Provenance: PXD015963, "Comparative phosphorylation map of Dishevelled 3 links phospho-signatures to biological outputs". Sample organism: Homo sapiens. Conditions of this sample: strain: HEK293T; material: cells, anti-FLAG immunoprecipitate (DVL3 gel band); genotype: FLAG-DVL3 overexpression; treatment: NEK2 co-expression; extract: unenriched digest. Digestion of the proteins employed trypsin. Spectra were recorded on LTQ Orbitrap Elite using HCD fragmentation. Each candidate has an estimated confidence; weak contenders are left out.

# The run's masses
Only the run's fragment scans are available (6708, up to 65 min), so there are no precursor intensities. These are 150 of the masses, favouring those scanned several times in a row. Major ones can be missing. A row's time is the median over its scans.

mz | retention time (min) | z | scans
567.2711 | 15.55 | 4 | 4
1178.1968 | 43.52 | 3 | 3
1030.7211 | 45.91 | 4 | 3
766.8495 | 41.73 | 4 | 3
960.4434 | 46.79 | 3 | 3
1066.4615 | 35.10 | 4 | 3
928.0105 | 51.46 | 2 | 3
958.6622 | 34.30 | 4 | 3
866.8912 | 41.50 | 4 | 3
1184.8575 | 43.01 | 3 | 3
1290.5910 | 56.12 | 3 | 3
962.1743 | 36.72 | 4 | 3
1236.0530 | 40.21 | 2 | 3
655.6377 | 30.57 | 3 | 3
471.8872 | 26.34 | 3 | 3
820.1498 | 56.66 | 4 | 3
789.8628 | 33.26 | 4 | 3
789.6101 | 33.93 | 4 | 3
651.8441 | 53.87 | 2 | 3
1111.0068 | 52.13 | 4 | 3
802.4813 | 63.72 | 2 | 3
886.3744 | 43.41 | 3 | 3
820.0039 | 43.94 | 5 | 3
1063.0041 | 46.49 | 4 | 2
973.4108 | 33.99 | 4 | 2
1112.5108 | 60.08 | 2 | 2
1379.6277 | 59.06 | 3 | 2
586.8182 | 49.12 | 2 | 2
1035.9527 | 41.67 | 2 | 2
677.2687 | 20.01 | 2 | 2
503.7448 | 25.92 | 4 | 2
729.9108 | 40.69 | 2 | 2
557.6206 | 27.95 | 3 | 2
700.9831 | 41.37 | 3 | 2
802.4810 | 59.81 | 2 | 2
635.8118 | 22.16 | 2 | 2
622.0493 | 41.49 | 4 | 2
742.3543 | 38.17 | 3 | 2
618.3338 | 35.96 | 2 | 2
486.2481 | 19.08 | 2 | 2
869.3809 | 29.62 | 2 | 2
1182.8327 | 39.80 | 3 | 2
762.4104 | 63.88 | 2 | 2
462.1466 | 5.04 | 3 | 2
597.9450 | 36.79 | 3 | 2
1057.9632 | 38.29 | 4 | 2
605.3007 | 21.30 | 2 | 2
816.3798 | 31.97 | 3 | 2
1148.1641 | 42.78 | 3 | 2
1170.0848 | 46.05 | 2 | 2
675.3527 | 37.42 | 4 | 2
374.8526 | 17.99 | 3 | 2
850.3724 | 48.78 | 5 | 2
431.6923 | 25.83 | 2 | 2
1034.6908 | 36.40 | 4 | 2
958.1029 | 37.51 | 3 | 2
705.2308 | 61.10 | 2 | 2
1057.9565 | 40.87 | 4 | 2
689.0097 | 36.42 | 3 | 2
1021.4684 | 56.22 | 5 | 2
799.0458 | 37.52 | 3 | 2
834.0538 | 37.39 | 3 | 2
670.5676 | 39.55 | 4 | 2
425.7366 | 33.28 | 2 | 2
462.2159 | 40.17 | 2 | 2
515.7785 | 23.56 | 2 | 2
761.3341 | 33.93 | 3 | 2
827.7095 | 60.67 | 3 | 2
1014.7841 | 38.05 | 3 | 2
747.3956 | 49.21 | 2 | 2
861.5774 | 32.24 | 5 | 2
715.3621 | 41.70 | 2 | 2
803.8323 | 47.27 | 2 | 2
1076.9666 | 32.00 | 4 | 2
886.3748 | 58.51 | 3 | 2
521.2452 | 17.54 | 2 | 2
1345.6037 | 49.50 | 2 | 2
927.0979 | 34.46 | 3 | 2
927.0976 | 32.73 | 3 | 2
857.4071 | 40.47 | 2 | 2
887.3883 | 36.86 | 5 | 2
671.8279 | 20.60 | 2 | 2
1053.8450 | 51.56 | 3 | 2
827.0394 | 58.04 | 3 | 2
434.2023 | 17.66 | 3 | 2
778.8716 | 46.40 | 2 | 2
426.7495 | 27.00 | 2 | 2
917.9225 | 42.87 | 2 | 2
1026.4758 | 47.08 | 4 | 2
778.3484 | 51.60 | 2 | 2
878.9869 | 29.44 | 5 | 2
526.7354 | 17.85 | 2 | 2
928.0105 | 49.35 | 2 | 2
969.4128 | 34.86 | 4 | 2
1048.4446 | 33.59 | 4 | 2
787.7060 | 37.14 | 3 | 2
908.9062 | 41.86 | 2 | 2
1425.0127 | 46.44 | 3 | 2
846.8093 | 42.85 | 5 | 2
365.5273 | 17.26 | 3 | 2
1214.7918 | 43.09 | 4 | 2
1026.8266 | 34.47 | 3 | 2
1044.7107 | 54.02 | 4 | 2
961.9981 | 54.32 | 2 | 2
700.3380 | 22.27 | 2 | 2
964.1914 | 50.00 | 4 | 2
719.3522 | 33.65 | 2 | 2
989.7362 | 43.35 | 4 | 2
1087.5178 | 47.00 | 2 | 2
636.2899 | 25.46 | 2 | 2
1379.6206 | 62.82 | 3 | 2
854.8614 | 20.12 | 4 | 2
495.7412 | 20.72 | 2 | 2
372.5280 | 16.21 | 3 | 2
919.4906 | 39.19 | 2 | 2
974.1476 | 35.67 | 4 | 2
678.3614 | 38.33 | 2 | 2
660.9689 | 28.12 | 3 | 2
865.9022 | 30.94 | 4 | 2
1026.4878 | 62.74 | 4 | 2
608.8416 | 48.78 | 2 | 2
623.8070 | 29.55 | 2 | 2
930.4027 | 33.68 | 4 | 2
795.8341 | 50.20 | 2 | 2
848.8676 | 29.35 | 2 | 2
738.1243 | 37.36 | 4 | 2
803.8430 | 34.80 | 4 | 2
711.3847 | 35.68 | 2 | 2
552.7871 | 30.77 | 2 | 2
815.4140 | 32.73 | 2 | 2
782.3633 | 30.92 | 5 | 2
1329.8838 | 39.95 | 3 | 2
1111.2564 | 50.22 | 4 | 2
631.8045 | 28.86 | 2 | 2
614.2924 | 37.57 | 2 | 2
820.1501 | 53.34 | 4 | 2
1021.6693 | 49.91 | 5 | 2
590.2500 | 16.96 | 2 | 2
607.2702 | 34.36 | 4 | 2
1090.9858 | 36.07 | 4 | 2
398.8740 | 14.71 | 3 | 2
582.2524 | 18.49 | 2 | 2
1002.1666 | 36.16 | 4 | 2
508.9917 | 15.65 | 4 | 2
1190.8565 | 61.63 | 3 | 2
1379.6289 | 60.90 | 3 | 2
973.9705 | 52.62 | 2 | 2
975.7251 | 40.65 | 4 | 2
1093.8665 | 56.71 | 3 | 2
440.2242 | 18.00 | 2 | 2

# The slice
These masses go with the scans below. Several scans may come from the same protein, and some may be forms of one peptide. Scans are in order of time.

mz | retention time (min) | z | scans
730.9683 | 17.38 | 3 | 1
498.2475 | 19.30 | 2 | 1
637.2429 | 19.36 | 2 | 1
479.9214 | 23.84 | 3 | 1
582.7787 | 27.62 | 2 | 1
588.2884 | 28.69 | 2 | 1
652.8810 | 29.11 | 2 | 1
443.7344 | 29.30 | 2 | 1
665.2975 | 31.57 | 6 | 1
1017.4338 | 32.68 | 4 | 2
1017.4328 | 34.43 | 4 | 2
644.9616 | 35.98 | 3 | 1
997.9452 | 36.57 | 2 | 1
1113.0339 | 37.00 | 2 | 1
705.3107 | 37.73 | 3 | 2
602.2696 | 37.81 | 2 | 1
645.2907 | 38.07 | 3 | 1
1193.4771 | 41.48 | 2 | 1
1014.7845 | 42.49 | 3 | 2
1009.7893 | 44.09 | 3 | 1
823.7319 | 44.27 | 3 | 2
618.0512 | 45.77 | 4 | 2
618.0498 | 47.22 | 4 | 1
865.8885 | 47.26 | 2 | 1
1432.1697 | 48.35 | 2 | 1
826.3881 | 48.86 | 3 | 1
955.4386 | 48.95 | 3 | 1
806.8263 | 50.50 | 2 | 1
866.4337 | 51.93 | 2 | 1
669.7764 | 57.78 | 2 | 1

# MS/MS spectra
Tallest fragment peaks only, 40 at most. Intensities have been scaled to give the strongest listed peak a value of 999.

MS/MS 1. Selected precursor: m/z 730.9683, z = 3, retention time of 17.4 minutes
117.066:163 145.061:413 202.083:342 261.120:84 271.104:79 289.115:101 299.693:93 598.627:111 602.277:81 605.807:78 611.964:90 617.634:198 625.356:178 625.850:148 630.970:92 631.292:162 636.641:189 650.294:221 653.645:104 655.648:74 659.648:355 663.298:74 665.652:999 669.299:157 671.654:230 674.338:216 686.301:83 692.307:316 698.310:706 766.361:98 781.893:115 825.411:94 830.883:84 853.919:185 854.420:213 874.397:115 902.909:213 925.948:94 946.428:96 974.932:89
Best hit: SGGSGSES[Phospho]DHTTRSS[Phospho]LRGPR
Estimated confidence: 0.25
Lower-ranked matches: SGGSGSES[Phospho]DHT[Phospho]TRSSLRGPR 0.25; SGGSGSES[Phospho]DHTT[Phospho]RSSLRGPR 0.20; SGGSGSES[Phospho]DHTTRS[Phospho]SLRGPR 0.15
Same sequence; the site is what is uncertain.
Source protein: Segment polarity protein dishevelled homolog DVL-3 (DVL3, Q92997)
Peak assignments under the best match:
- a2, 117.066
- b2, 145.061
- b3, 202.083
- a4, 261.120
- b4-H2O, 271.104
- b4, 289.115
- y5²⁺, 299.693
- y10²⁺, 605.807
- y11²⁺, 674.338
- parent-H3PO4³⁺, 698.310
- y13-H3PO4²⁺, 766.361
- y14-H3PO4²⁺, 830.883
- y15-H3PO4²⁺, 874.397
- y16-H3PO4²⁺, 902.909
- y17-H3PO4²⁺, 946.428
- y18-H3PO4²⁺, 974.932

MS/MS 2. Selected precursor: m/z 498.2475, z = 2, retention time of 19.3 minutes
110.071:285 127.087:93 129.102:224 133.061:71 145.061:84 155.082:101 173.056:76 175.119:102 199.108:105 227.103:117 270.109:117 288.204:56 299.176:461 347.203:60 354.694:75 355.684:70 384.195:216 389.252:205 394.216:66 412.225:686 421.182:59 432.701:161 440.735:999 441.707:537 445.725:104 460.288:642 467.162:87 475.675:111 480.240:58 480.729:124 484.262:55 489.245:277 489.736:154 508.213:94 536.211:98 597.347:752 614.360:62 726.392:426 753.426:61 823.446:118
Best hit: DGPEHATRL
Estimated confidence: 0.99
Lower-ranked matches: none
Source protein: Segment polarity protein dishevelled homolog DVL-3 (DVL3, Q92997)
Peak assignments:
- imm. H, 110.071
- internal-GP-CO, 127.087
- a2, 145.061
- internal-GP, 155.082
- b2, 173.056
- internal-PE-CO, 199.108
- internal-PE, 227.103
- b3, 270.109
- y2, 288.204
- y5²⁺, 299.176
- y6-H2O²⁺, 354.694
- y3, 389.252
- y7²⁺, 412.225
- internal-GPEH, 421.182
- b8²⁺, 432.701
- y8²⁺, 440.735
- y4, 460.288
- parent-H2O²⁺, 489.245
- parent-NH3²⁺, 489.736
- a5, 508.213
- b5, 536.211
- y5, 597.347
- y6, 726.392
- y7, 823.446

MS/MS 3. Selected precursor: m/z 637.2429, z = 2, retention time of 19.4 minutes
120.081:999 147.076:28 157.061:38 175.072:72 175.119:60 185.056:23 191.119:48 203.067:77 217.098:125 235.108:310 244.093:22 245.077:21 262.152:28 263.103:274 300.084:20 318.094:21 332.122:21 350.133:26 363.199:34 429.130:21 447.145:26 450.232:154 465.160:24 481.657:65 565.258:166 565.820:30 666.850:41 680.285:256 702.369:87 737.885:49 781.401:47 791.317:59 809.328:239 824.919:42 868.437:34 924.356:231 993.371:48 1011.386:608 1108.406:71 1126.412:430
Best hit: FDSDEDDSTSR
Estimated confidence: 0.99
Lower-ranked matches: none
Source protein: Segment polarity protein dishevelled homolog DVL-3 (DVL3, Q92997)
Peak assignments:
- imm. F, 120.081
- internal-DS-CO, 175.072
- y1, 175.119
- internal-DS-H2O, 185.056
- internal-DS, 203.067
- a2, 235.108
- internal-DE, 245.077
- y2, 262.152
- b2, 263.103
- internal-DSD-H2O, 300.084
- internal-DSD, 318.094
- b3-H2O, 332.122
- b3, 350.133
- y3, 363.199
- y4, 450.232
- b4, 465.160
- y5, 565.258
- y6, 680.285
- y7-H2O, 791.317
- y7, 809.328
- y8, 924.356
- y9-H2O, 993.371
- y9, 1011.386
- y10-H2O, 1108.406
- y10, 1126.412

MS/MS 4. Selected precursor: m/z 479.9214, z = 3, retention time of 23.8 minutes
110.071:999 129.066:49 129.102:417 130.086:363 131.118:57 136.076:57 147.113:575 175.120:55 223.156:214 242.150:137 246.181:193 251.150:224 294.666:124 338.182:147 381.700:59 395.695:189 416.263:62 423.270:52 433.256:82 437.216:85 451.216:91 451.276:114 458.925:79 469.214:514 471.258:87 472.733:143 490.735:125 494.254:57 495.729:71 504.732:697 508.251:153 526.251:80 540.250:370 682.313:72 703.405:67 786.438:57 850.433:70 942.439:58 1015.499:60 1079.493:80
Best hit: HLSIHSDM[Oxidation]AAIVK
Estimated confidence: 0.99
Lower-ranked matches: none
Source protein: Segment polarity protein dishevelled homolog DVL-3 (DVL3, Q92997)
Peak assignments:
- imm. H, 110.071
- y1-H2O, 129.102
- y1-NH3, 130.086
- y1, 147.113
- a2, 223.156
- y2, 246.181
- b2, 251.150
- b5²⁺, 294.666
- b3, 338.182
- b7²⁺, 395.695
- b4-H2O, 433.256
- b8²⁺, 469.214
- y9²⁺, 494.254
- b9-H2O²⁺, 495.729
- b9²⁺, 504.732
- b10²⁺, 540.250
- y8-CH4SO, 786.438
- y8, 850.433
- b10-CH4SO, 1015.499
- b10, 1079.493

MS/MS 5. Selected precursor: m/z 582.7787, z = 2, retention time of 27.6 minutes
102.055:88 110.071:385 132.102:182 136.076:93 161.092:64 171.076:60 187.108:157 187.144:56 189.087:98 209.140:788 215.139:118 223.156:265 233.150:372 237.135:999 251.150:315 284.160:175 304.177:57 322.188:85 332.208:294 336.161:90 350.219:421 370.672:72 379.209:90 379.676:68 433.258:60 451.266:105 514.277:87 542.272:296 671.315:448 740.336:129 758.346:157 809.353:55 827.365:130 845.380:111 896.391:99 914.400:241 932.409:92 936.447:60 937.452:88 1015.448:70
Best hit: HLAGYESSSTL
Estimated confidence: 0.99
Lower-ranked matches: none
Source protein: Segment polarity protein dishevelled homolog DVL-2 (DVL2, O14641)
Peak assignments:
- imm. E, 102.055
- imm. H, 110.071
- y1, 132.102
- imm. Y, 136.076
- internal-ST-CO, 161.092
- internal-ST-H2O, 171.076
- internal-ST, 189.087
- y2-H2O, 215.139
- a2, 223.156
- y2, 233.150
- b2, 251.150
- b3-H2O, 304.177
- b3, 322.188
- b6²⁺, 336.161
- b7-H2O²⁺, 370.672
- b4, 379.209
- b7²⁺, 379.676
- a5, 514.277
- b5, 542.272
- b6, 671.315
- b7-H2O, 740.336
- b7, 758.346
- b8-H2O, 827.365
- b8, 845.380
- y9-H2O, 896.391
- b9, 932.409
- b10-H2O, 1015.448

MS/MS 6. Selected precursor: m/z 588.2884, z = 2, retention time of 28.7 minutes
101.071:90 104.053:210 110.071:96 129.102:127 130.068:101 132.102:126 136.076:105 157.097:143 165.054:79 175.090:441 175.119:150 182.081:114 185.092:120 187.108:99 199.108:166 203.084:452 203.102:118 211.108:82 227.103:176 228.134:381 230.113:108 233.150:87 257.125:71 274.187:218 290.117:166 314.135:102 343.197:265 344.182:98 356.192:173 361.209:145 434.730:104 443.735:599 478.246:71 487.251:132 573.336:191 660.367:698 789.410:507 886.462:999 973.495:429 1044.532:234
Best hit: MASPESGLEVR
Estimated confidence: 0.99
Lower-ranked matches: none
Source protein: Segment polarity protein dishevelled homolog DVL-3 (DVL3, Q92997)
Peak assignments:
- imm. M, 104.053
- internal-SP-CO, 157.097
- a2, 175.090
- y1, 175.119
- internal-SP, 185.092
- internal-PE-CO, 199.108
- b2, 203.084
- internal-PE, 227.103
- y2, 274.187
- b3, 290.117
- internal-SPE, 314.135
- y8-H2O²⁺, 434.730
- y8²⁺, 443.735
- y9-H2O²⁺, 478.246
- y9²⁺, 487.251
- y5, 573.336
- y6, 660.367
- y7, 789.410
- y8, 886.462
- y9, 973.495
- y10, 1044.532

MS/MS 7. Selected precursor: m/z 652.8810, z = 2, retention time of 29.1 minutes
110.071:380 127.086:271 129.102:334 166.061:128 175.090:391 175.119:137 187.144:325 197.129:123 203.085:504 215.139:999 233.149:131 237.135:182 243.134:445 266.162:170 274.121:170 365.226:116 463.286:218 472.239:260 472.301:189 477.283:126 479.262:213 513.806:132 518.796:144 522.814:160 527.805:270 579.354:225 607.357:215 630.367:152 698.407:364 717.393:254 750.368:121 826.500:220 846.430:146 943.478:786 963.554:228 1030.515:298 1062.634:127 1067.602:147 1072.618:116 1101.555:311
Best hit: EIVHKPGPITLT
Estimated confidence: 0.85
Lower-ranked matches: none
Source protein: Segment polarity protein dishevelled homolog DVL-3 (DVL3, Q92997)
Peak assignments:
- imm. H, 110.071
- a2, 215.139
- y2, 233.149
- internal-VH, 237.135
- b2, 243.134
- internal-HK, 266.162
- b9-H2O²⁺, 477.283
- b4, 479.262
- y10-H2O²⁺, 522.814
- b10-H2O²⁺, 527.805
- y11-H2O²⁺, 579.354
- b5, 607.357
- y7, 698.407
- y8, 826.500
- y9, 963.554
- y10, 1062.634
- b10, 1072.618

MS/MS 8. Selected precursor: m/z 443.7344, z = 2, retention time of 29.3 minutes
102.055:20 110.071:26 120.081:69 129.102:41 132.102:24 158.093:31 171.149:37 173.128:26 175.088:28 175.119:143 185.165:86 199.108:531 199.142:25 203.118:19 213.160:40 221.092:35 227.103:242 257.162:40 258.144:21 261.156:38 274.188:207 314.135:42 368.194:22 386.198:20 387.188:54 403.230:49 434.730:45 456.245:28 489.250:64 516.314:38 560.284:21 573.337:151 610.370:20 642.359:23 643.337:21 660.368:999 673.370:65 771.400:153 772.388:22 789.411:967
Relative to scan 6, the neutral mass is about 289.11 Da lighter. Shared peaks include that scan's y1, y2, y5, y6 and y7.
Best hit: PESGLEVR
Estimated confidence: 0.99
Lower-ranked matches: none
Source protein: Segment polarity protein dishevelled homolog DVL-3 (DVL3, Q92997) (or a close relative)
Peak assignments:
- imm. E, 102.055
- y1-NH3, 158.093
- y1, 175.119
- a2, 199.108
- b2, 227.103
- y2-NH3, 257.162
- internal-SGL, 258.144
- y2, 274.188
- b3, 314.135
- internal-ESGL, 387.188
- y3, 403.230
- parent-H2O²⁺, 434.730
- y4, 516.314
- y5, 573.337
- y6-H2O, 642.359
- y6-NH3, 643.337
- y6, 660.368
- y7-H2O, 771.400
- y7-NH3, 772.388
- y7, 789.411

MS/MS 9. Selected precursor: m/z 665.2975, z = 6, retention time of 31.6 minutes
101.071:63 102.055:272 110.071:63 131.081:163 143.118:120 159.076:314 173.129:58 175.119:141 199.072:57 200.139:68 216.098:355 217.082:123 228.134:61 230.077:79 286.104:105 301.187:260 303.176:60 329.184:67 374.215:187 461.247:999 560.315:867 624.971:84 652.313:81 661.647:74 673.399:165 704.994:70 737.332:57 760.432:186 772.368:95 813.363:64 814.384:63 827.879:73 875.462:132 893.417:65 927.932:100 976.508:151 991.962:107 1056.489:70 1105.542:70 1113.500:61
Best hit: TGGIGDSRPPSFHPHAGGGS[Phospho]QENLDNDTETDSLVSAQR
Estimated confidence: 0.75
Lower-ranked matches: TGGIGDS[Phospho]RPPSFHPHAGGGSQENLDNDTETDSLVSAQR 0.10; TGGIGDSRPPS[Phospho]FHPHAGGGSQENLDNDTETDSLVSAQR 0.10
Same sequence; the site is what is uncertain.
Source protein: Segment polarity protein dishevelled homolog DVL-3 (DVL3, Q92997)
Peak assignments under the best match:
- imm. Q, 101.071
- imm. E, 102.055
- imm. H, 110.071
- a2, 131.081
- b2, 159.076
- y1, 175.119
- internal-DT-H2O, 199.072
- internal-NL-CO, 200.139
- b3, 216.098
- internal-DT, 217.082
- internal-NL, 228.134
- internal-DN, 230.077
- a4, 301.187
- y2, 303.176
- b4, 329.184
- y3, 374.215
- y4, 461.247
- y5, 560.315
- y12-H2O²⁺, 652.313
- y6, 673.399
- y7, 760.432
- b15²⁺, 772.368
- y8, 875.462
- b19²⁺, 893.417
- b20-H3PO4²⁺, 927.932
- y9, 976.508
- b21-H3PO4²⁺, 991.962
- b22-H3PO4²⁺, 1056.489
- y10, 1105.542
- b23-H3PO4²⁺, 1113.500

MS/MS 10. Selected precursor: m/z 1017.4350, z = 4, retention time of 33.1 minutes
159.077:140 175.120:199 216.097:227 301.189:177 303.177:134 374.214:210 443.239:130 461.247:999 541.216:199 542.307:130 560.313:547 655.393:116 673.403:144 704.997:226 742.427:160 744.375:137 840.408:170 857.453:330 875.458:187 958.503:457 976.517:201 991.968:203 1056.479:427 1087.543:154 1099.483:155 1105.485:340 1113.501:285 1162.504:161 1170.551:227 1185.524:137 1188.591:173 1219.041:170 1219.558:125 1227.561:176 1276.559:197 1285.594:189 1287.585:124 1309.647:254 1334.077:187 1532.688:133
Best hit: TGGIGDSRPPSFHPHAGGGS[Phospho]QENLDNDTETDSLVS[Phospho]AQR
Estimated confidence: 0.55
Lower-ranked matches: TGGIGDSRPPSFHPHAGGGS[Phospho]QENLDNDTETDS[Phospho]LVSAQR 0.15; TGGIGDSRPPS[Phospho]FHPHAGGGSQENLDNDTETDSLVS[Phospho]AQR 0.15; TGGIGDS[Phospho]RPPSFHPHAGGGSQENLDNDTETDSLVS[Phospho]AQR 0.05
Same sequence; the site is what is uncertain.
Source protein: Segment polarity protein dishevelled homolog DVL-3 (DVL3, Q92997)
Peak assignments under the best match:
- b2, 159.077
- y1, 175.120
- b3, 216.097
- y2, 303.177
- y3, 374.214
- y4-H3PO4, 443.239
- y4, 541.216
- y5-H3PO4, 542.307
- y6-H3PO4, 655.393
- y7-H3PO4, 742.427
- b8, 744.375
- y7, 840.408
- y8-H3PO4, 857.453
- y9-H3PO4, 958.503
- b21-H3PO4²⁺, 991.968
- y9, 1056.479
- y10-H3PO4, 1087.543
- b22²⁺, 1105.485
- b23-H3PO4²⁺, 1113.501
- b23²⁺, 1162.504
- y10, 1185.524
- y11-H3PO4, 1188.591
- b24²⁺, 1219.041
- b25-H3PO4²⁺, 1227.561
- b25²⁺, 1276.559
- b13, 1309.647
- y14-H3PO4, 1532.688

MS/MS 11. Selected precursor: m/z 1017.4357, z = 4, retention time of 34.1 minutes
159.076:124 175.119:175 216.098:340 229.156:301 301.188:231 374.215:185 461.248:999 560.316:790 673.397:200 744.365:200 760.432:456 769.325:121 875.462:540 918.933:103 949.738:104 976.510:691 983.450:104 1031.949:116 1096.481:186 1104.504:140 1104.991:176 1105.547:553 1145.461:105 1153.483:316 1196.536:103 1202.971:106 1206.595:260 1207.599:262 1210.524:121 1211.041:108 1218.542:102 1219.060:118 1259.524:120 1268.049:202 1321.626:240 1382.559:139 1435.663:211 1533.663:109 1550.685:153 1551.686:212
Best hit: TGGIGDSRPPS[Phospho]FHPHAGGGS[Phospho]QENLDNDTETDSLVSAQR
Estimated confidence: 0.80
Lower-ranked matches: TGGIGDS[Phospho]RPPS[Phospho]FHPHAGGGSQENLDNDTETDSLVSAQR 0.10; TGGIGDS[Phospho]RPPSFHPHAGGGS[Phospho]QENLDNDTETDSLVSAQR 0.05
Same sequence; the site is what is uncertain.
Source protein: Segment polarity protein dishevelled homolog DVL-3 (DVL3, Q92997)
Peak assignments under the best match:
- b2, 159.076
- y1, 175.119
- b3, 216.098
- y3, 374.215
- y4, 461.248
- y5, 560.316
- y6, 673.397
- b8, 744.365
- y7, 760.432
- y8, 875.462
- y9, 976.510
- b21-H3PO4²⁺, 1031.949
- b22-H3PO4²⁺, 1096.481
- y10, 1105.547
- b22²⁺, 1145.461
- b23-H3PO4²⁺, 1153.483
- y11, 1206.595
- y11+i, 1207.599
- y12, 1321.626
- y13, 1435.663
- y14-NH3, 1533.663
- y14, 1550.685
- y14+i, 1551.686

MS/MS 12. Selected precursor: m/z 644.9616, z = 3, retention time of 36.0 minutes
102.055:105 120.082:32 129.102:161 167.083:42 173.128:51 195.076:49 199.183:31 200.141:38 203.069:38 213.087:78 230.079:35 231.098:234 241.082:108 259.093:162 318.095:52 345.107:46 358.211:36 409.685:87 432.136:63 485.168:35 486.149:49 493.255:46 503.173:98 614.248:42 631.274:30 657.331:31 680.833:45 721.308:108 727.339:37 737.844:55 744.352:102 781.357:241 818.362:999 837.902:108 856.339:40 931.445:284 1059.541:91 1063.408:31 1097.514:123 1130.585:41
Best hit: EEISDDNAKLPC[+125.0477]FNGR
Estimated confidence: 0.90
Lower-ranked matches: none
Source protein: Segment polarity protein dishevelled homolog DVL-3 (DVL3, Q92997)
Peak assignments:
- a1, 102.055
- imm. F, 120.082
- internal-AK, 200.141
- internal-SD, 203.069
- internal-DN, 230.079
- a2, 231.098
- b2-H2O, 241.082
- b2, 259.093
- internal-SDD, 318.095
- internal-DDN, 345.107
- y6²⁺, 409.685
- internal-SDDN, 432.136
- y4, 493.255
- y5, 721.308
- y12²⁺, 737.844
- y13²⁺, 781.357
- y6, 818.362
- y14²⁺, 837.902
- b8-H2O, 856.339
- y7, 931.445
- y8, 1059.541
- b10-H2O, 1097.514
- y9, 1130.585

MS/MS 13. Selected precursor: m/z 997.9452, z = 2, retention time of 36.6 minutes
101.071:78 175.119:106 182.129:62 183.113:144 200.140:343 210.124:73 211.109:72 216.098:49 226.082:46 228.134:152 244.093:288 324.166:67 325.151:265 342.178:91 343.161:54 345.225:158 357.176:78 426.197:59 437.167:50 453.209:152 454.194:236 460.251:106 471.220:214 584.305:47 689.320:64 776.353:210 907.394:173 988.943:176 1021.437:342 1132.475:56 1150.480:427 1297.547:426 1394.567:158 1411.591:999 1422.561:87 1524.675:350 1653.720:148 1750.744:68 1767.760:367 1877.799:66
Best hit: QVNEINFENMSNDDAVR
Estimated confidence: 0.99
Lower-ranked matches: none
Source protein: Segment polarity protein dishevelled homolog DVL-3 (DVL3, Q92997)
Peak assignments:
- a1, 101.071
- y1, 175.119
- a2, 200.140
- b2-H2O, 210.124
- b2-NH3, 211.109
- internal-NE-CO, 216.098
- internal-NE-H2O, 226.082
- b2, 228.134
- internal-NE, 244.093
- b3-H2O, 324.166
- b3-NH3, 325.151
- b3, 342.178
- internal-VNE, 343.161
- y3, 345.225
- internal-NEI, 357.176
- b4-H2O, 453.209
- y4, 460.251
- b4, 471.220
- b5, 584.305
- y6, 689.320
- y7, 776.353
- y8, 907.394
- parent-H2O²⁺, 988.943
- y9, 1021.437
- y10-H2O, 1132.475
- y10, 1150.480
- y11, 1297.547
- y12-NH3, 1394.567
- y12, 1411.591
- y13, 1524.675
- y14, 1653.720
- y15-NH3, 1750.744
- y15, 1767.760

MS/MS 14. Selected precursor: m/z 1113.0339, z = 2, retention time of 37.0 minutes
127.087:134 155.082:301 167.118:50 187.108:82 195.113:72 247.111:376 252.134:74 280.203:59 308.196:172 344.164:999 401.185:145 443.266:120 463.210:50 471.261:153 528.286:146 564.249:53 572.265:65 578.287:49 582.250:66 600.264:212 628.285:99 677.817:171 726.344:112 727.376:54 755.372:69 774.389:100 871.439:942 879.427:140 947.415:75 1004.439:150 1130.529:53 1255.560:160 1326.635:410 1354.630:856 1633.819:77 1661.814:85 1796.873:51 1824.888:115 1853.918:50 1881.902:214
Best hit: SHHTHPSYGPPGVPPLYGPPM
Estimated confidence: 0.99
Lower-ranked matches: none
Source protein: Segment polarity protein dishevelled homolog DVL-3 (DVL3, Q92997)
Peak assignments:
- internal-GP-CO, 127.087
- internal-GP, 155.082
- internal-PP-CO, 167.118
- internal-PP, 195.113
- y2, 247.111
- internal-GPP, 252.134
- internal-PPL, 308.196
- y3, 344.164
- y4, 401.185
- b4, 463.210
- internal-PPLY, 471.261
- y5, 564.249
- a5, 572.265
- b5-H2O, 582.250
- b5, 600.264
- b12²⁺, 628.285
- b13²⁺, 677.817
- b14²⁺, 726.344
- y7, 774.389
- y8, 871.439
- b8, 947.415
- b9, 1004.439
- b12, 1255.560
- a13, 1326.635
- b13, 1354.630
- a16, 1633.819
- b16, 1661.814
- b17, 1824.888
- a18, 1853.918
- b18, 1881.902

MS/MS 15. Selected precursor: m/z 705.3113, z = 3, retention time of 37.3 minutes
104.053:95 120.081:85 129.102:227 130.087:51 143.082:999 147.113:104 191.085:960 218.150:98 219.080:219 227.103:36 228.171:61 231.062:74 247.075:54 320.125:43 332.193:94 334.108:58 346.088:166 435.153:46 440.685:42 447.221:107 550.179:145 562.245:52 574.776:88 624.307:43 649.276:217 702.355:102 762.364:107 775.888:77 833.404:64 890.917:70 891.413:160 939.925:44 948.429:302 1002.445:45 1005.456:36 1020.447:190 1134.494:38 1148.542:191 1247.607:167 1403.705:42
Best hit: SMDDDFGVVKEEISDDNAK
Estimated confidence: 0.99
Lower-ranked matches: none
Source protein: Segment polarity protein dishevelled homolog DVL-3 (DVL3, Q92997)
Peak assignments:
- imm. M, 104.053
- imm. F, 120.081
- y1-H2O, 129.102
- y1-NH3, 130.087
- y1, 147.113
- a2, 191.085
- y2, 218.150
- b2, 219.080
- internal-VK, 228.171
- internal-DD, 231.062
- internal-MD, 247.075
- internal-DFG, 320.125
- y3, 332.193
- b3, 334.108
- internal-DDD, 346.088
- internal-DDFG, 435.153
- y4, 447.221
- y5, 562.245
- y10²⁺, 574.776
- y11²⁺, 624.307
- y6, 649.276
- y13²⁺, 702.355
- y7, 762.364
- y14²⁺, 775.888
- y15²⁺, 833.404
- y16²⁺, 890.917
- y8, 891.413
- y17-NH3²⁺, 939.925
- y17²⁺, 948.429
- y9-H2O, 1002.445
- y9, 1020.447
- y10, 1148.542
- y11, 1247.607
- y13, 1403.705

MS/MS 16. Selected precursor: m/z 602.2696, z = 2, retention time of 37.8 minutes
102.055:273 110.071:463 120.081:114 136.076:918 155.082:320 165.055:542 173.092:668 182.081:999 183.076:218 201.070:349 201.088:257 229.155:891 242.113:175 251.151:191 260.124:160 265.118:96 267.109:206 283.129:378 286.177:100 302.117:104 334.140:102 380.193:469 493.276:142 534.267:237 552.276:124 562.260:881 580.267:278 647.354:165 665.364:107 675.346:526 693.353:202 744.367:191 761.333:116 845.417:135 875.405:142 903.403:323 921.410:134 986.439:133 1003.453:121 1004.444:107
Best hit: EALEHLC[+125.0477]TY
Estimated confidence: 0.90
Lower-ranked matches: none
Source protein: N-alpha-acetyltransferase 15, NatA auxiliary subunit (NAA15, Q9BXJ9)
Peak assignments:
- a1, 102.055
- imm. H, 110.071
- imm. Y, 136.076
- a2, 173.092
- y1, 182.081
- b2-H2O, 183.076
- b2, 201.088
- internal-HL, 251.151
- y2-H2O, 265.118
- internal-EH, 267.109
- y2, 283.129
- a3, 286.177
- internal-LEH, 380.193
- internal-LEHL, 493.276
- a5, 552.276
- b5-H2O, 562.260
- b5, 580.267
- a6, 665.364
- b6-H2O, 675.346
- b6, 693.353
- y5, 761.333
- b7-H2O, 903.403
- b7, 921.410
- y7, 1003.453
- b8-H2O, 1004.444

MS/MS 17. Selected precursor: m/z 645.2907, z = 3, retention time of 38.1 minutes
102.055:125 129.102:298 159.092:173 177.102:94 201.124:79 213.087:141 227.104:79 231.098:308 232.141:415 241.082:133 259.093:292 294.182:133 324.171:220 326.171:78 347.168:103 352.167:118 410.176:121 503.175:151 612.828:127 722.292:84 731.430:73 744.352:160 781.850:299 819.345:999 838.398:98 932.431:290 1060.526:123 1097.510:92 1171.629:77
Compared with scan 12, this peptide measures about 0.99 Da heavier. Recurring here: that scan's b2. Moved by the same mass, divided by the ion's charge: that scan's y5 to 722.292, y6 to 819.345, y6²⁺ to 410.176, y7 to 932.431, y8 to 1060.526.
Best hit: EEISDDNAKLPC[+125.0477]FN[+0.9840]GR
Estimated confidence: 0.90
Lower-ranked matches: none
Source protein: Segment polarity protein dishevelled homolog DVL-3 (DVL3, Q92997)
Peak assignments:
- a1, 102.055
- internal-IS, 201.124
- a2, 231.098
- y2, 232.141
- b2-H2O, 241.082
- b2, 259.093
- y3, 347.168
- y6²⁺, 410.176
- y5, 722.292
- y13²⁺, 781.850
- y6, 819.345
- y14²⁺, 838.398
- y7, 932.431
- y8, 1060.526
- b10-H2O, 1097.510

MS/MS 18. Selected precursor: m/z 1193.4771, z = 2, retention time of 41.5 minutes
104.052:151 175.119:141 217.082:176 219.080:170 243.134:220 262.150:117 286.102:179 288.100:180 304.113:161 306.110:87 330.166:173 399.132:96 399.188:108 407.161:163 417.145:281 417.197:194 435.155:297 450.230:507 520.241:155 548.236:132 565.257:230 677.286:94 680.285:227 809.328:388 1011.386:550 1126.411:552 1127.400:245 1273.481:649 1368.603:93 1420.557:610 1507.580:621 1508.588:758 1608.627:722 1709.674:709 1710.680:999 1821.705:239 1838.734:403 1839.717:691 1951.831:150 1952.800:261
Compared with scan 3, this peptide measures about 1112.47 Da heavier. Shared peaks include that scan's y1, y2, y4, y5, y6, y7, y9 and y10.
Best hit: MSSELETTSFFDSDEDDSTSR
Estimated confidence: 0.99
Lower-ranked matches: none
Source protein: Segment polarity protein dishevelled homolog DVL-3 (DVL3, Q92997)
Peak assignments:
- imm. M, 104.052
- y1, 175.119
- internal-SE, 217.082
- b2, 219.080
- internal-EL, 243.134
- y2, 262.150
- internal-SSE-H2O, 286.102
- b3-H2O, 288.100
- internal-SSE, 304.113
- b3, 306.110
- internal-SEL, 330.166
- a4, 407.161
- b4-H2O, 417.145
- internal-SSEL, 417.197
- b4, 435.155
- y4, 450.230
- a5, 520.241
- b5, 548.236
- y5, 565.257
- b6, 677.286
- y6, 680.285
- y7, 809.328
- y9, 1011.386
- y10, 1126.411
- y11, 1273.481
- y12, 1420.557
- y13, 1507.580
- y13+i, 1508.588
- y14, 1608.627
- y15, 1709.674
- y15+i, 1710.680
- b16, 1821.705
- y16, 1838.734

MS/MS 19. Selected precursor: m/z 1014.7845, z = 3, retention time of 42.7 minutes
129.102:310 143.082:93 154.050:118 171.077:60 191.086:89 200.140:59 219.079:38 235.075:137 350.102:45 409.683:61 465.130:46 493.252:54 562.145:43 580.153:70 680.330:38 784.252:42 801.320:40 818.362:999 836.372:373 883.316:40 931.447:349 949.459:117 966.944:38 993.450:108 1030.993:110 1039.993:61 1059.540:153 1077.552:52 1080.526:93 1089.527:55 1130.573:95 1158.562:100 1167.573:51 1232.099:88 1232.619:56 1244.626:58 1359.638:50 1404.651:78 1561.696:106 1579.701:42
Relative to scan 12, the neutral mass is about 1109.47 Da heavier. Shared peaks include that scan's y4, y6, y6²⁺, y7, y8 and y9.
Best hit: SM[+15.9949]DDDFGVVKEEISDDNAKLPC[+125.0477]FNGR
Estimated confidence: 0.90
Lower-ranked matches: none
Source protein: Segment polarity protein dishevelled homolog DVL-3 (DVL3, Q92997)
Peak assignments:
- b2-CH4SO, 171.077
- internal-AK, 200.140
- b2, 235.075
- b3, 350.102
- y6²⁺, 409.683
- b4, 465.130
- y4, 493.252
- b5-H2O, 562.145
- b5, 580.153
- y11²⁺, 680.330
- b7, 784.252
- y6, 818.362
- b8, 883.316
- y7, 931.447
- y16²⁺, 966.944
- parent-CH4SO³⁺, 993.450
- y17²⁺, 1030.993
- y8, 1059.540
- y18²⁺, 1080.526
- y9, 1130.573
- y20²⁺, 1158.562
- y21²⁺, 1232.099
- y10, 1244.626
- y11, 1359.638
- y24²⁺, 1404.651
- y13, 1561.696

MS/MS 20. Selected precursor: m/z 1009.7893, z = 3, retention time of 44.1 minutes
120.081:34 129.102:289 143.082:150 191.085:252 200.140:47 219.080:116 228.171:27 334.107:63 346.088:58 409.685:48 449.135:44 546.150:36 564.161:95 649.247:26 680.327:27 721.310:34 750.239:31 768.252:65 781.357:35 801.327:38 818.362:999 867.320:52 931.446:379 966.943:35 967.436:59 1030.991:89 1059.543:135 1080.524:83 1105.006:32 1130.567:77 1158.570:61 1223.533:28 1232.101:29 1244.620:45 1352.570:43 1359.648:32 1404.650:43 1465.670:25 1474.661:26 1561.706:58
Best hit: SMDDDFGVVKEEISDDNAKLPC[+125.0477]FNGR picked at isotope +1
Estimated confidence: 0.90
Lower-ranked matches: none
Source protein: Segment polarity protein dishevelled homolog DVL-3 (DVL3, Q92997)
Peak assignments:
- imm. F, 120.081
- a2, 191.085
- internal-AK, 200.140
- b2, 219.080
- internal-VK, 228.171
- b3, 334.107
- internal-DDD, 346.088
- y6²⁺, 409.685
- b4, 449.135
- b5-H2O, 546.150
- b5, 564.161
- y11²⁺, 680.327
- y5, 721.310
- b7-H2O, 750.239
- b7, 768.252
- y13²⁺, 781.357
- y6, 818.362
- b8, 867.320
- y7, 931.446
- y16²⁺, 966.943
- y17²⁺, 1030.991
- y8, 1059.543
- y18²⁺, 1080.524
- b20²⁺, 1105.006
- y20²⁺, 1158.570
- b11, 1223.533
- y21²⁺, 1232.101
- y10, 1244.620
- b12, 1352.570
- y11, 1359.648
- y24²⁺, 1404.650
- y13, 1561.706

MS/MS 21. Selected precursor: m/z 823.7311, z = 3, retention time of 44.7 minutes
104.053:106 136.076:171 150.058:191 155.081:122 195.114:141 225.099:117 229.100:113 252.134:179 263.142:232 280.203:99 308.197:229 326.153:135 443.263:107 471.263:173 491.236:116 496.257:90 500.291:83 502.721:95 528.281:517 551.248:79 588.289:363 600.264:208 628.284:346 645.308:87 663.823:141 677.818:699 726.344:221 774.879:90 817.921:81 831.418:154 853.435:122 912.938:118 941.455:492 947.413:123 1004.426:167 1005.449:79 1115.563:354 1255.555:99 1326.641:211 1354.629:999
Relative to scan 14, the neutral mass is about 244.12 Da heavier. Recurring here: scan 14's b5, b8, b9, b12, b12²⁺, b13, b13²⁺ and b14²⁺. Moved by the same mass: scan 14's y2 to 491.236 (y4 here), y3 to 588.289 (y5 here), y4 to 645.308 (y6 here), y8 to 1115.563 (y10 here).
Best hit: SHHTHPSYGPPGVPPLYGPPMLM
Estimated confidence: 0.99
Lower-ranked matches: none
Source protein: Segment polarity protein dishevelled homolog DVL-3 (DVL3, Q92997)
Peak assignments:
- imm. M, 104.053
- imm. Y, 136.076
- y1, 150.058
- internal-GP, 155.081
- internal-PP, 195.114
- b2, 225.099
- internal-PM, 229.100
- internal-GPP, 252.134
- y2, 263.142
- internal-PPL, 308.197
- internal-PPM, 326.153
- internal-PPLY, 471.263
- y4, 491.236
- b9²⁺, 502.721
- internal-PPLYG, 528.281
- b10²⁺, 551.248
- y5, 588.289
- b5, 600.264
- b12²⁺, 628.284
- y6, 645.308
- b13²⁺, 677.818
- b14²⁺, 726.344
- b15²⁺, 774.879
- b16²⁺, 831.418
- b17²⁺, 912.938
- b18²⁺, 941.455
- b8, 947.413
- b9, 1004.426
- y10, 1115.563
- b12, 1255.555
- a13, 1326.641
- b13, 1354.629

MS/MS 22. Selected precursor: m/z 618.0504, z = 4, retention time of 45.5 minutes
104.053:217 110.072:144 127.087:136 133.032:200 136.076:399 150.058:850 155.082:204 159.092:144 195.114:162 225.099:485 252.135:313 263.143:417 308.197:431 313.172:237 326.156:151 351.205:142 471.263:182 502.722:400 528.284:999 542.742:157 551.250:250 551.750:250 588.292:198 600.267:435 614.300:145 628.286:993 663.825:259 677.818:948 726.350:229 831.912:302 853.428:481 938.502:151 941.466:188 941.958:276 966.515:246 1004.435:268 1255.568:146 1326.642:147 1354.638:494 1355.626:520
Same neutral mass as scan 21, at another charge. The peaks in common include scan 21's b12²⁺, b13, b13²⁺, b14²⁺, b18²⁺, y1, y2 and y5.
Best hit: SHHTHPSYGPPGVPPLYGPPMLM
Estimated confidence: 0.90
Lower-ranked matches: none
Source protein: Segment polarity protein dishevelled homolog DVL-3 (DVL3, Q92997)
Peak assignments:
- imm. M, 104.053
- imm. H, 110.072
- internal-GP-CO, 127.087
- imm. Y, 136.076
- y1, 150.058
- internal-GP, 155.082
- internal-PP, 195.114
- b2, 225.099
- internal-GPP, 252.135
- y2, 263.143
- internal-PPL, 308.197
- internal-PPM, 326.156
- internal-PPGV, 351.205
- internal-PPLY, 471.263
- b9²⁺, 502.722
- internal-PPLYG, 528.284
- b10²⁺, 551.250
- b10²⁺+i, 551.750
- y5, 588.292
- b5, 600.267
- b12²⁺, 628.286
- b13²⁺, 677.818
- b14²⁺, 726.350
- b18²⁺, 941.466
- b9, 1004.435
- b12, 1255.568
- a13, 1326.642
- b13, 1354.638

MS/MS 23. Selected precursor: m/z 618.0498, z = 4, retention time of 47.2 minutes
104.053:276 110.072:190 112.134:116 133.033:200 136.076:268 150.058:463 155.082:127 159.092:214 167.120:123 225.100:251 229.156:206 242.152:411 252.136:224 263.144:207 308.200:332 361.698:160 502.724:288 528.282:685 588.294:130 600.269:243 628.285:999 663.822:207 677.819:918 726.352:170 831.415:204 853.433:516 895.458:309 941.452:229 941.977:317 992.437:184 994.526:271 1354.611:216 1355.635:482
Same neutral mass as scan 21, in a different charge state, but 3 min later. The peaks in common include that scan's b13, b13²⁺, b14²⁺, b16²⁺, b18²⁺, y1, y2 and y5.
Best hit: SHHTHPSYGPPGVPPLYGPPMLM
Estimated confidence: 0.90
Lower-ranked matches: none
Source protein: Segment polarity protein dishevelled homolog DVL-3 (DVL3, Q92997)
Peak assignments:
- imm. M, 104.053
- imm. H, 110.072
- imm. Y, 136.076
- y1, 150.058
- internal-GP, 155.082
- b2, 225.100
- internal-GPP, 252.136
- y2, 263.144
- internal-PPL, 308.200
- b9²⁺, 502.724
- internal-PPLYG, 528.282
- y5, 588.294
- b5, 600.269
- b12²⁺, 628.285
- b13²⁺, 677.819
- b14²⁺, 726.352
- b16²⁺, 831.415
- b18²⁺, 941.452
- b13, 1354.611

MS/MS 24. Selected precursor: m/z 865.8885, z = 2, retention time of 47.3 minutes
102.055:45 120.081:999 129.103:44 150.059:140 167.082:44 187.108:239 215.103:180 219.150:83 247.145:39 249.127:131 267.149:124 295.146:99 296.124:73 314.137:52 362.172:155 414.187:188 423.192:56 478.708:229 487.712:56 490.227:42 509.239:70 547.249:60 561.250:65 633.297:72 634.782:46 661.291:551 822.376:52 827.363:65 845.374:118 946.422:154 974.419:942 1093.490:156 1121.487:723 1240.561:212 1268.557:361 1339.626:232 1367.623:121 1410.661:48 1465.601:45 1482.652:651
Best hit: RMAMGNPSEFFVDVM
Estimated confidence: 0.99
Lower-ranked matches: none
Source protein: Segment polarity protein dishevelled homolog DVL-3 (DVL3, Q92997)
Peak assignments:
- imm. E, 102.055
- imm. F, 120.081
- y1, 150.059
- internal-VD-CO, 187.108
- internal-VD, 215.103
- internal-FV-CO, 219.150
- internal-FV, 247.145
- y2, 249.127
- internal-FF-CO, 267.149
- internal-FF, 295.146
- internal-PSE-H2O, 296.124
- internal-PSE, 314.137
- internal-FVD, 362.172
- b8-H2O²⁺, 414.187
- b8²⁺, 423.192
- b9-H2O²⁺, 478.708
- b9²⁺, 487.712
- b4, 490.227
- internal-FFVD, 509.239
- b5, 547.249
- b10²⁺, 561.250
- a6, 633.297
- b11²⁺, 634.782
- b6, 661.291
- b8-H2O, 827.363
- b8, 845.374
- a9, 946.422
- b9, 974.419
- a10, 1093.490
- b10, 1121.487
- a11, 1240.561
- b11, 1268.557
- a12, 1339.626
- b12, 1367.623
- b13, 1482.652

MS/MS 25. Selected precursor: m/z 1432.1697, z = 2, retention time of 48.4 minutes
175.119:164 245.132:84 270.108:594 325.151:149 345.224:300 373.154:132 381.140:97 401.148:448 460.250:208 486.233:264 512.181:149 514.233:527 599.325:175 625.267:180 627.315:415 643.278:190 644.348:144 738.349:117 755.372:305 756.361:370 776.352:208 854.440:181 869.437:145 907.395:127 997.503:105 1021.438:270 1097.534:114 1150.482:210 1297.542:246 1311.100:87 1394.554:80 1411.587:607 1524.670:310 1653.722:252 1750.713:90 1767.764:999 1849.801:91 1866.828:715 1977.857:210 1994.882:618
Compared with scan 13, this peptide measures about 868.45 Da heavier. The peaks in common include scan 13's y8, y9, y10, y11, y12, y13, y14 and y15.
Best hit: IEPGDMLLQVNEINFENMSNDDAVR
Estimated confidence: 0.99
Lower-ranked matches: none
Source protein: Segment polarity protein dishevelled homolog DVL-3 (DVL3, Q92997)
Peak assignments:
- y1, 175.119
- internal-ML, 245.132
- internal-PGD, 270.108
- y3, 345.224
- internal-PGDM, 401.148
- y4, 460.250
- internal-PGDML, 514.233
- b6-H2O, 625.267
- internal-PGDMLL, 627.315
- b6, 643.278
- b7-H2O, 738.349
- b7, 756.361
- y7, 776.352
- b8, 869.437
- y8, 907.395
- b9, 997.503
- y9, 1021.438
- y10, 1150.482
- y11, 1297.542
- y23²⁺, 1311.100
- y12-NH3, 1394.554
- y12, 1411.587
- y13, 1524.670
- y14, 1653.722
- y15-NH3, 1750.713
- y15, 1767.764
- y16-NH3, 1849.801
- y16, 1866.828
- y17-NH3, 1977.857
- y17, 1994.882

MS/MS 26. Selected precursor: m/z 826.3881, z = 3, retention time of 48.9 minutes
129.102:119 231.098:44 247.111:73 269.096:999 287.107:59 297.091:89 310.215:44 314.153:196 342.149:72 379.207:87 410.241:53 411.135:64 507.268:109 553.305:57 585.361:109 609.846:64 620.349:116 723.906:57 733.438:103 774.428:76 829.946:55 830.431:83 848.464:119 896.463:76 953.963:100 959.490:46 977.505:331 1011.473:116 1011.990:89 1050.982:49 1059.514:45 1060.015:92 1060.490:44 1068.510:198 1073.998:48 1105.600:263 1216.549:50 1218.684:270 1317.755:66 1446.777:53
Best hit: C[+125.0477]LNDDDETEVLKEDIIQGFR
Estimated confidence: 0.90
Lower-ranked matches: none
Source protein: X-ray repair cross-complementing protein 5 (XRCC5, P13010)
Peak assignments:
- internal-ET, 231.098
- a2, 314.153
- b2, 342.149
- y3, 379.207
- y4, 507.268
- y9²⁺, 553.305
- y10²⁺, 609.846
- y5, 620.349
- y12²⁺, 723.906
- y6, 733.438
- y13²⁺, 774.428
- y14-H2O²⁺, 829.946
- y14-NH3²⁺, 830.431
- y7, 848.464
- y15²⁺, 896.463
- y8-H2O, 959.490
- y8, 977.505
- y18-H2O²⁺, 1059.514
- y18-H2O²⁺+i, 1060.015
- y18²⁺, 1068.510
- y9, 1105.600
- y10, 1218.684
- y11, 1317.755

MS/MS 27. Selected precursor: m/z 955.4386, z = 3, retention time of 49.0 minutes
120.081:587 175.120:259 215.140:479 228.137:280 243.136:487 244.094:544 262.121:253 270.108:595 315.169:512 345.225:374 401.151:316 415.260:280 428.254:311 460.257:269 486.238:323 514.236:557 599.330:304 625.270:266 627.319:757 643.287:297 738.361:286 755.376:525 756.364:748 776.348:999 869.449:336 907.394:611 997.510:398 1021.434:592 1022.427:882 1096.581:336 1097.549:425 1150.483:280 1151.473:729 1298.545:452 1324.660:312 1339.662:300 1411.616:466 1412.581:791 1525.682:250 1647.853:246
Against scan 25, the neutral mass is about 0.97 Da heavier. The peaks in common include that scan's b7, b8, b9, y1, y3, y4, y7 and y8. Moved by the same mass: that scan's y9 to 1022.427, y10 to 1151.473, y12 to 1412.581.
Best hit: IEPGDMLLQVNEINFEN[Deamidated]MSNDDAVR
Estimated confidence: 0.98
Lower-ranked matches: none
Source protein: Segment polarity protein dishevelled homolog DVL-3 (DVL3, Q92997)
Peak assignments:
- imm. F, 120.081
- y1, 175.120
- a2, 215.140
- internal-QV, 228.137
- b2, 243.136
- internal-NE, 244.094
- internal-NF, 262.121
- internal-PGD, 270.108
- y3, 345.225
- internal-PGDM, 401.151
- y4, 460.257
- internal-PGDML, 514.236
- b6-H2O, 625.270
- internal-PGDMLL, 627.319
- b6, 643.287
- b7-H2O, 738.361
- b7, 756.364
- y7, 776.348
- b8, 869.449
- y8, 907.394
- b9, 997.510
- y9, 1022.427
- b10, 1096.581
- y10, 1151.473
- y11, 1298.545
- b12, 1339.662
- y12, 1412.581
- y13, 1525.682

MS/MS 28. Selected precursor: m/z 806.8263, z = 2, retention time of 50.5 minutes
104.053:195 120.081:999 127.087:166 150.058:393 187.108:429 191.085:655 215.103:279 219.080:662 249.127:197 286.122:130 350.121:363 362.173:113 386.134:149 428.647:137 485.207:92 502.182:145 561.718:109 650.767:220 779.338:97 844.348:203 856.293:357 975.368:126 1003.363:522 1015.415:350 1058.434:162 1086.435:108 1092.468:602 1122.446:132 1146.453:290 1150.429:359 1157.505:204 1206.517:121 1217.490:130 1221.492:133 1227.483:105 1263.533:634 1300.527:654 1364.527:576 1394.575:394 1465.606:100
Relative to scan 24, this peptide measures about 118.12 Da lighter. The peaks in common include scan 24's y1 and y2. Moved by the same mass: that scan's b9 to 856.293 (b8 here), b10 to 1003.363 (b9 here), b11 to 1150.429 (b10 here), b13 to 1364.527 (b12 here).
Best hit: M[Oxidation]AMGNPSEFFVDVM and a sodium ion in place of a proton (+21.982 Da), position not fixed by the fragments
Estimated confidence: 0.85
Lower-ranked matches: none
Source protein: Segment polarity protein dishevelled homolog DVL-3 (DVL3, Q92997) (or a close relative)
Peak assignments:
- imm. M, 104.053
- imm. F, 120.081
- y1, 150.058
- internal-VD-CO, 187.108
- a2, 191.085
- internal-VD, 215.103
- b2, 219.080
- y2, 249.127
- b3-CH4SO, 286.122
- b3, 350.121
- internal-FVD, 362.173
- internal-SE[Cation:Na]F, 386.134
- b8, 856.293
- a9, 975.368
- b9, 1003.363
- b10-CH4SO, 1086.435
- y9, 1092.468
- b10, 1150.429
- y10, 1206.517
- y11, 1263.533
- b12-CH4SO, 1300.527
- b12, 1364.527
- y12, 1394.575
- y13, 1465.606

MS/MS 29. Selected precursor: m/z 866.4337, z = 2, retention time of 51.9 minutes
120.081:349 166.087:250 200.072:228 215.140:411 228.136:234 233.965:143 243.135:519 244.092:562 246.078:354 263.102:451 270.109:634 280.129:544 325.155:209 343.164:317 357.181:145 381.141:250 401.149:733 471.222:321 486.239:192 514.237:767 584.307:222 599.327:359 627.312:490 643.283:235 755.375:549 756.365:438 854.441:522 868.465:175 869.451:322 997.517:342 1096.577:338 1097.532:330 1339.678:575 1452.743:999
Compared with scan 25, the neutral mass is about 1131.47 Da lighter. Recurring here: scan 25's b6, b7, b8 and b9.
Best hit: IEPGDMLLQVNEINF
Estimated confidence: 0.99
Lower-ranked matches: none
Source protein: Segment polarity protein dishevelled homolog DVL-3 (DVL3, Q92997)
Peak assignments:
- imm. F, 120.081
- y1, 166.087
- a2, 215.140
- internal-QV, 228.136
- b2, 243.135
- internal-NE, 244.092
- y2-NH3, 263.102
- internal-PGD, 270.109
- y2, 280.129
- internal-VNE-H2O, 325.155
- internal-VNE, 343.164
- internal-NEI, 357.181
- internal-PGDM, 401.149
- internal-QVNE, 471.222
- internal-PGDML, 514.237
- b6, 643.283
- b7, 756.365
- b8, 869.451
- b9, 997.517
- b10, 1096.577
- b12, 1339.678
- b13, 1452.743

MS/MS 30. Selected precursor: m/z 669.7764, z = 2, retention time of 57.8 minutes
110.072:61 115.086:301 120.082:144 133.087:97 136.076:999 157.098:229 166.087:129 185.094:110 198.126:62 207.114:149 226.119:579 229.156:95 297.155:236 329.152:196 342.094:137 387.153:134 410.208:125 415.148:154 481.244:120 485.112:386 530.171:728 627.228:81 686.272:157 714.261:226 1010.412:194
Best hit: C[+125.0477]WDPSPQAYF
Estimated confidence: 0.90
Lower-ranked matches: none
Source protein: Segment polarity protein dishevelled homolog DVL-2 (DVL2, O14641)
Peak assignments:
- imm. F, 120.082
- imm. Y, 136.076
- internal-PS-CO, 157.098
- y1, 166.087
- internal-PS, 185.094
- internal-PQ-CO, 198.126
- internal-PQ, 226.119
- y2, 329.152
- a2, 387.153
- internal-PSPQ, 410.208
- b2, 415.148
- internal-PSPQA, 481.244
- b3, 530.171
- b4, 627.228
- b5, 714.261
- b8, 1010.412

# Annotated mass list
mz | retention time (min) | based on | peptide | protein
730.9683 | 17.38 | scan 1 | SGGSGSES[Phospho]DHTTRSS[Phospho]LRGPR (site uncertain) | DVL3
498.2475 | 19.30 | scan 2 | DGPEHATRL | DVL3
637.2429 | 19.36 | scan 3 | FDSDEDDSTSR | DVL3
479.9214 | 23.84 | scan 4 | HLSIHSDM[Oxidation]AAIVK | DVL3
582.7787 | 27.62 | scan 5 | HLAGYESSSTL | DVL2
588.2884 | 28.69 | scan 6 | MASPESGLEVR | DVL3
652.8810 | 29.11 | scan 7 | EIVHKPGPITLT | DVL3
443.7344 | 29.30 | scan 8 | PESGLEVR | DVL3 (or a close relative)
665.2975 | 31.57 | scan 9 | TGGIGDSRPPSFHPHAGGGS[Phospho]QENLDNDTETDSLVSAQR (site uncertain) | DVL3
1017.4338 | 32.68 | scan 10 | TGGIGDSRPPSFHPHAGGGS[Phospho]QENLDNDTETDSLVS[Phospho]AQR (site uncertain) | DVL3
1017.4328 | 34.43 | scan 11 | TGGIGDSRPPS[Phospho]FHPHAGGGS[Phospho]QENLDNDTETDSLVSAQR (site uncertain) | DVL3
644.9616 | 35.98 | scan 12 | EEISDDNAKLPC[+125.0477]FNGR | DVL3
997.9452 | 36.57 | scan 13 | QVNEINFENMSNDDAVR | DVL3
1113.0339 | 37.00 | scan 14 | SHHTHPSYGPPGVPPLYGPPM | DVL3
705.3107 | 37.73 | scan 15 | SMDDDFGVVKEEISDDNAK | DVL3
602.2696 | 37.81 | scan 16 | EALEHLC[+125.0477]TY | NAA15
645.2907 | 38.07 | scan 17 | EEISDDNAKLPC[+125.0477]FN[+0.9840]GR | DVL3
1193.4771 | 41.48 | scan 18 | MSSELETTSFFDSDEDDSTSR | DVL3
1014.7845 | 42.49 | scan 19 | SM[+15.9949]DDDFGVVKEEISDDNAKLPC[+125.0477]FNGR | DVL3
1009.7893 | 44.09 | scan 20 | SMDDDFGVVKEEISDDNAKLPC[+125.0477]FNGR picked at isotope +1 | DVL3
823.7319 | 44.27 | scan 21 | SHHTHPSYGPPGVPPLYGPPMLM | DVL3
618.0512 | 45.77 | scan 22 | SHHTHPSYGPPGVPPLYGPPMLM | DVL3
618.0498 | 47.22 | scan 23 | SHHTHPSYGPPGVPPLYGPPMLM | DVL3
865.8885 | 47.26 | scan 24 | RMAMGNPSEFFVDVM | DVL3
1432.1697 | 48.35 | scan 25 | IEPGDMLLQVNEINFENMSNDDAVR | DVL3
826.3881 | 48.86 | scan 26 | C[+125.0477]LNDDDETEVLKEDIIQGFR | XRCC5
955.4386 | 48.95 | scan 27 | IEPGDMLLQVNEINFEN[Deamidated]MSNDDAVR | DVL3
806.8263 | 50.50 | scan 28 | M[Oxidation]AMGNPSEFFVDVM with a sodium ion in place of a proton (+21.982 Da) (unlocalised) | DVL3 (or a close relative)
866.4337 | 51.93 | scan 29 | IEPGDMLLQVNEINF | DVL3
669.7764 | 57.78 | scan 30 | C[+125.0477]WDPSPQAYF | DVL2

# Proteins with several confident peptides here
- Scans 1, 2, 3, 4, 6, 7, 8, 9, 10, 11, 12, 13, 14, 15, 17, 18, 19, 20, 21, 22, 23, 24, 25, 27, 28 and 29: 19 peptides of Segment polarity protein dishevelled homolog DVL-3 (DVL3, Q92997). These scans cover residues 48-73, 106-143, 150-158, 180-200, 293-317, 321-332, 405-417, 419-429, 598-617, 646-668 and 702-716 of its 716 residues. 2 of the peptides could also come from a close relative.
- Scans 5 and 30: 2 peptides of Segment polarity protein dishevelled homolog DVL-2 (DVL2, O14641). These scans cover residues 188-198 and 354-363 of its 736 residues.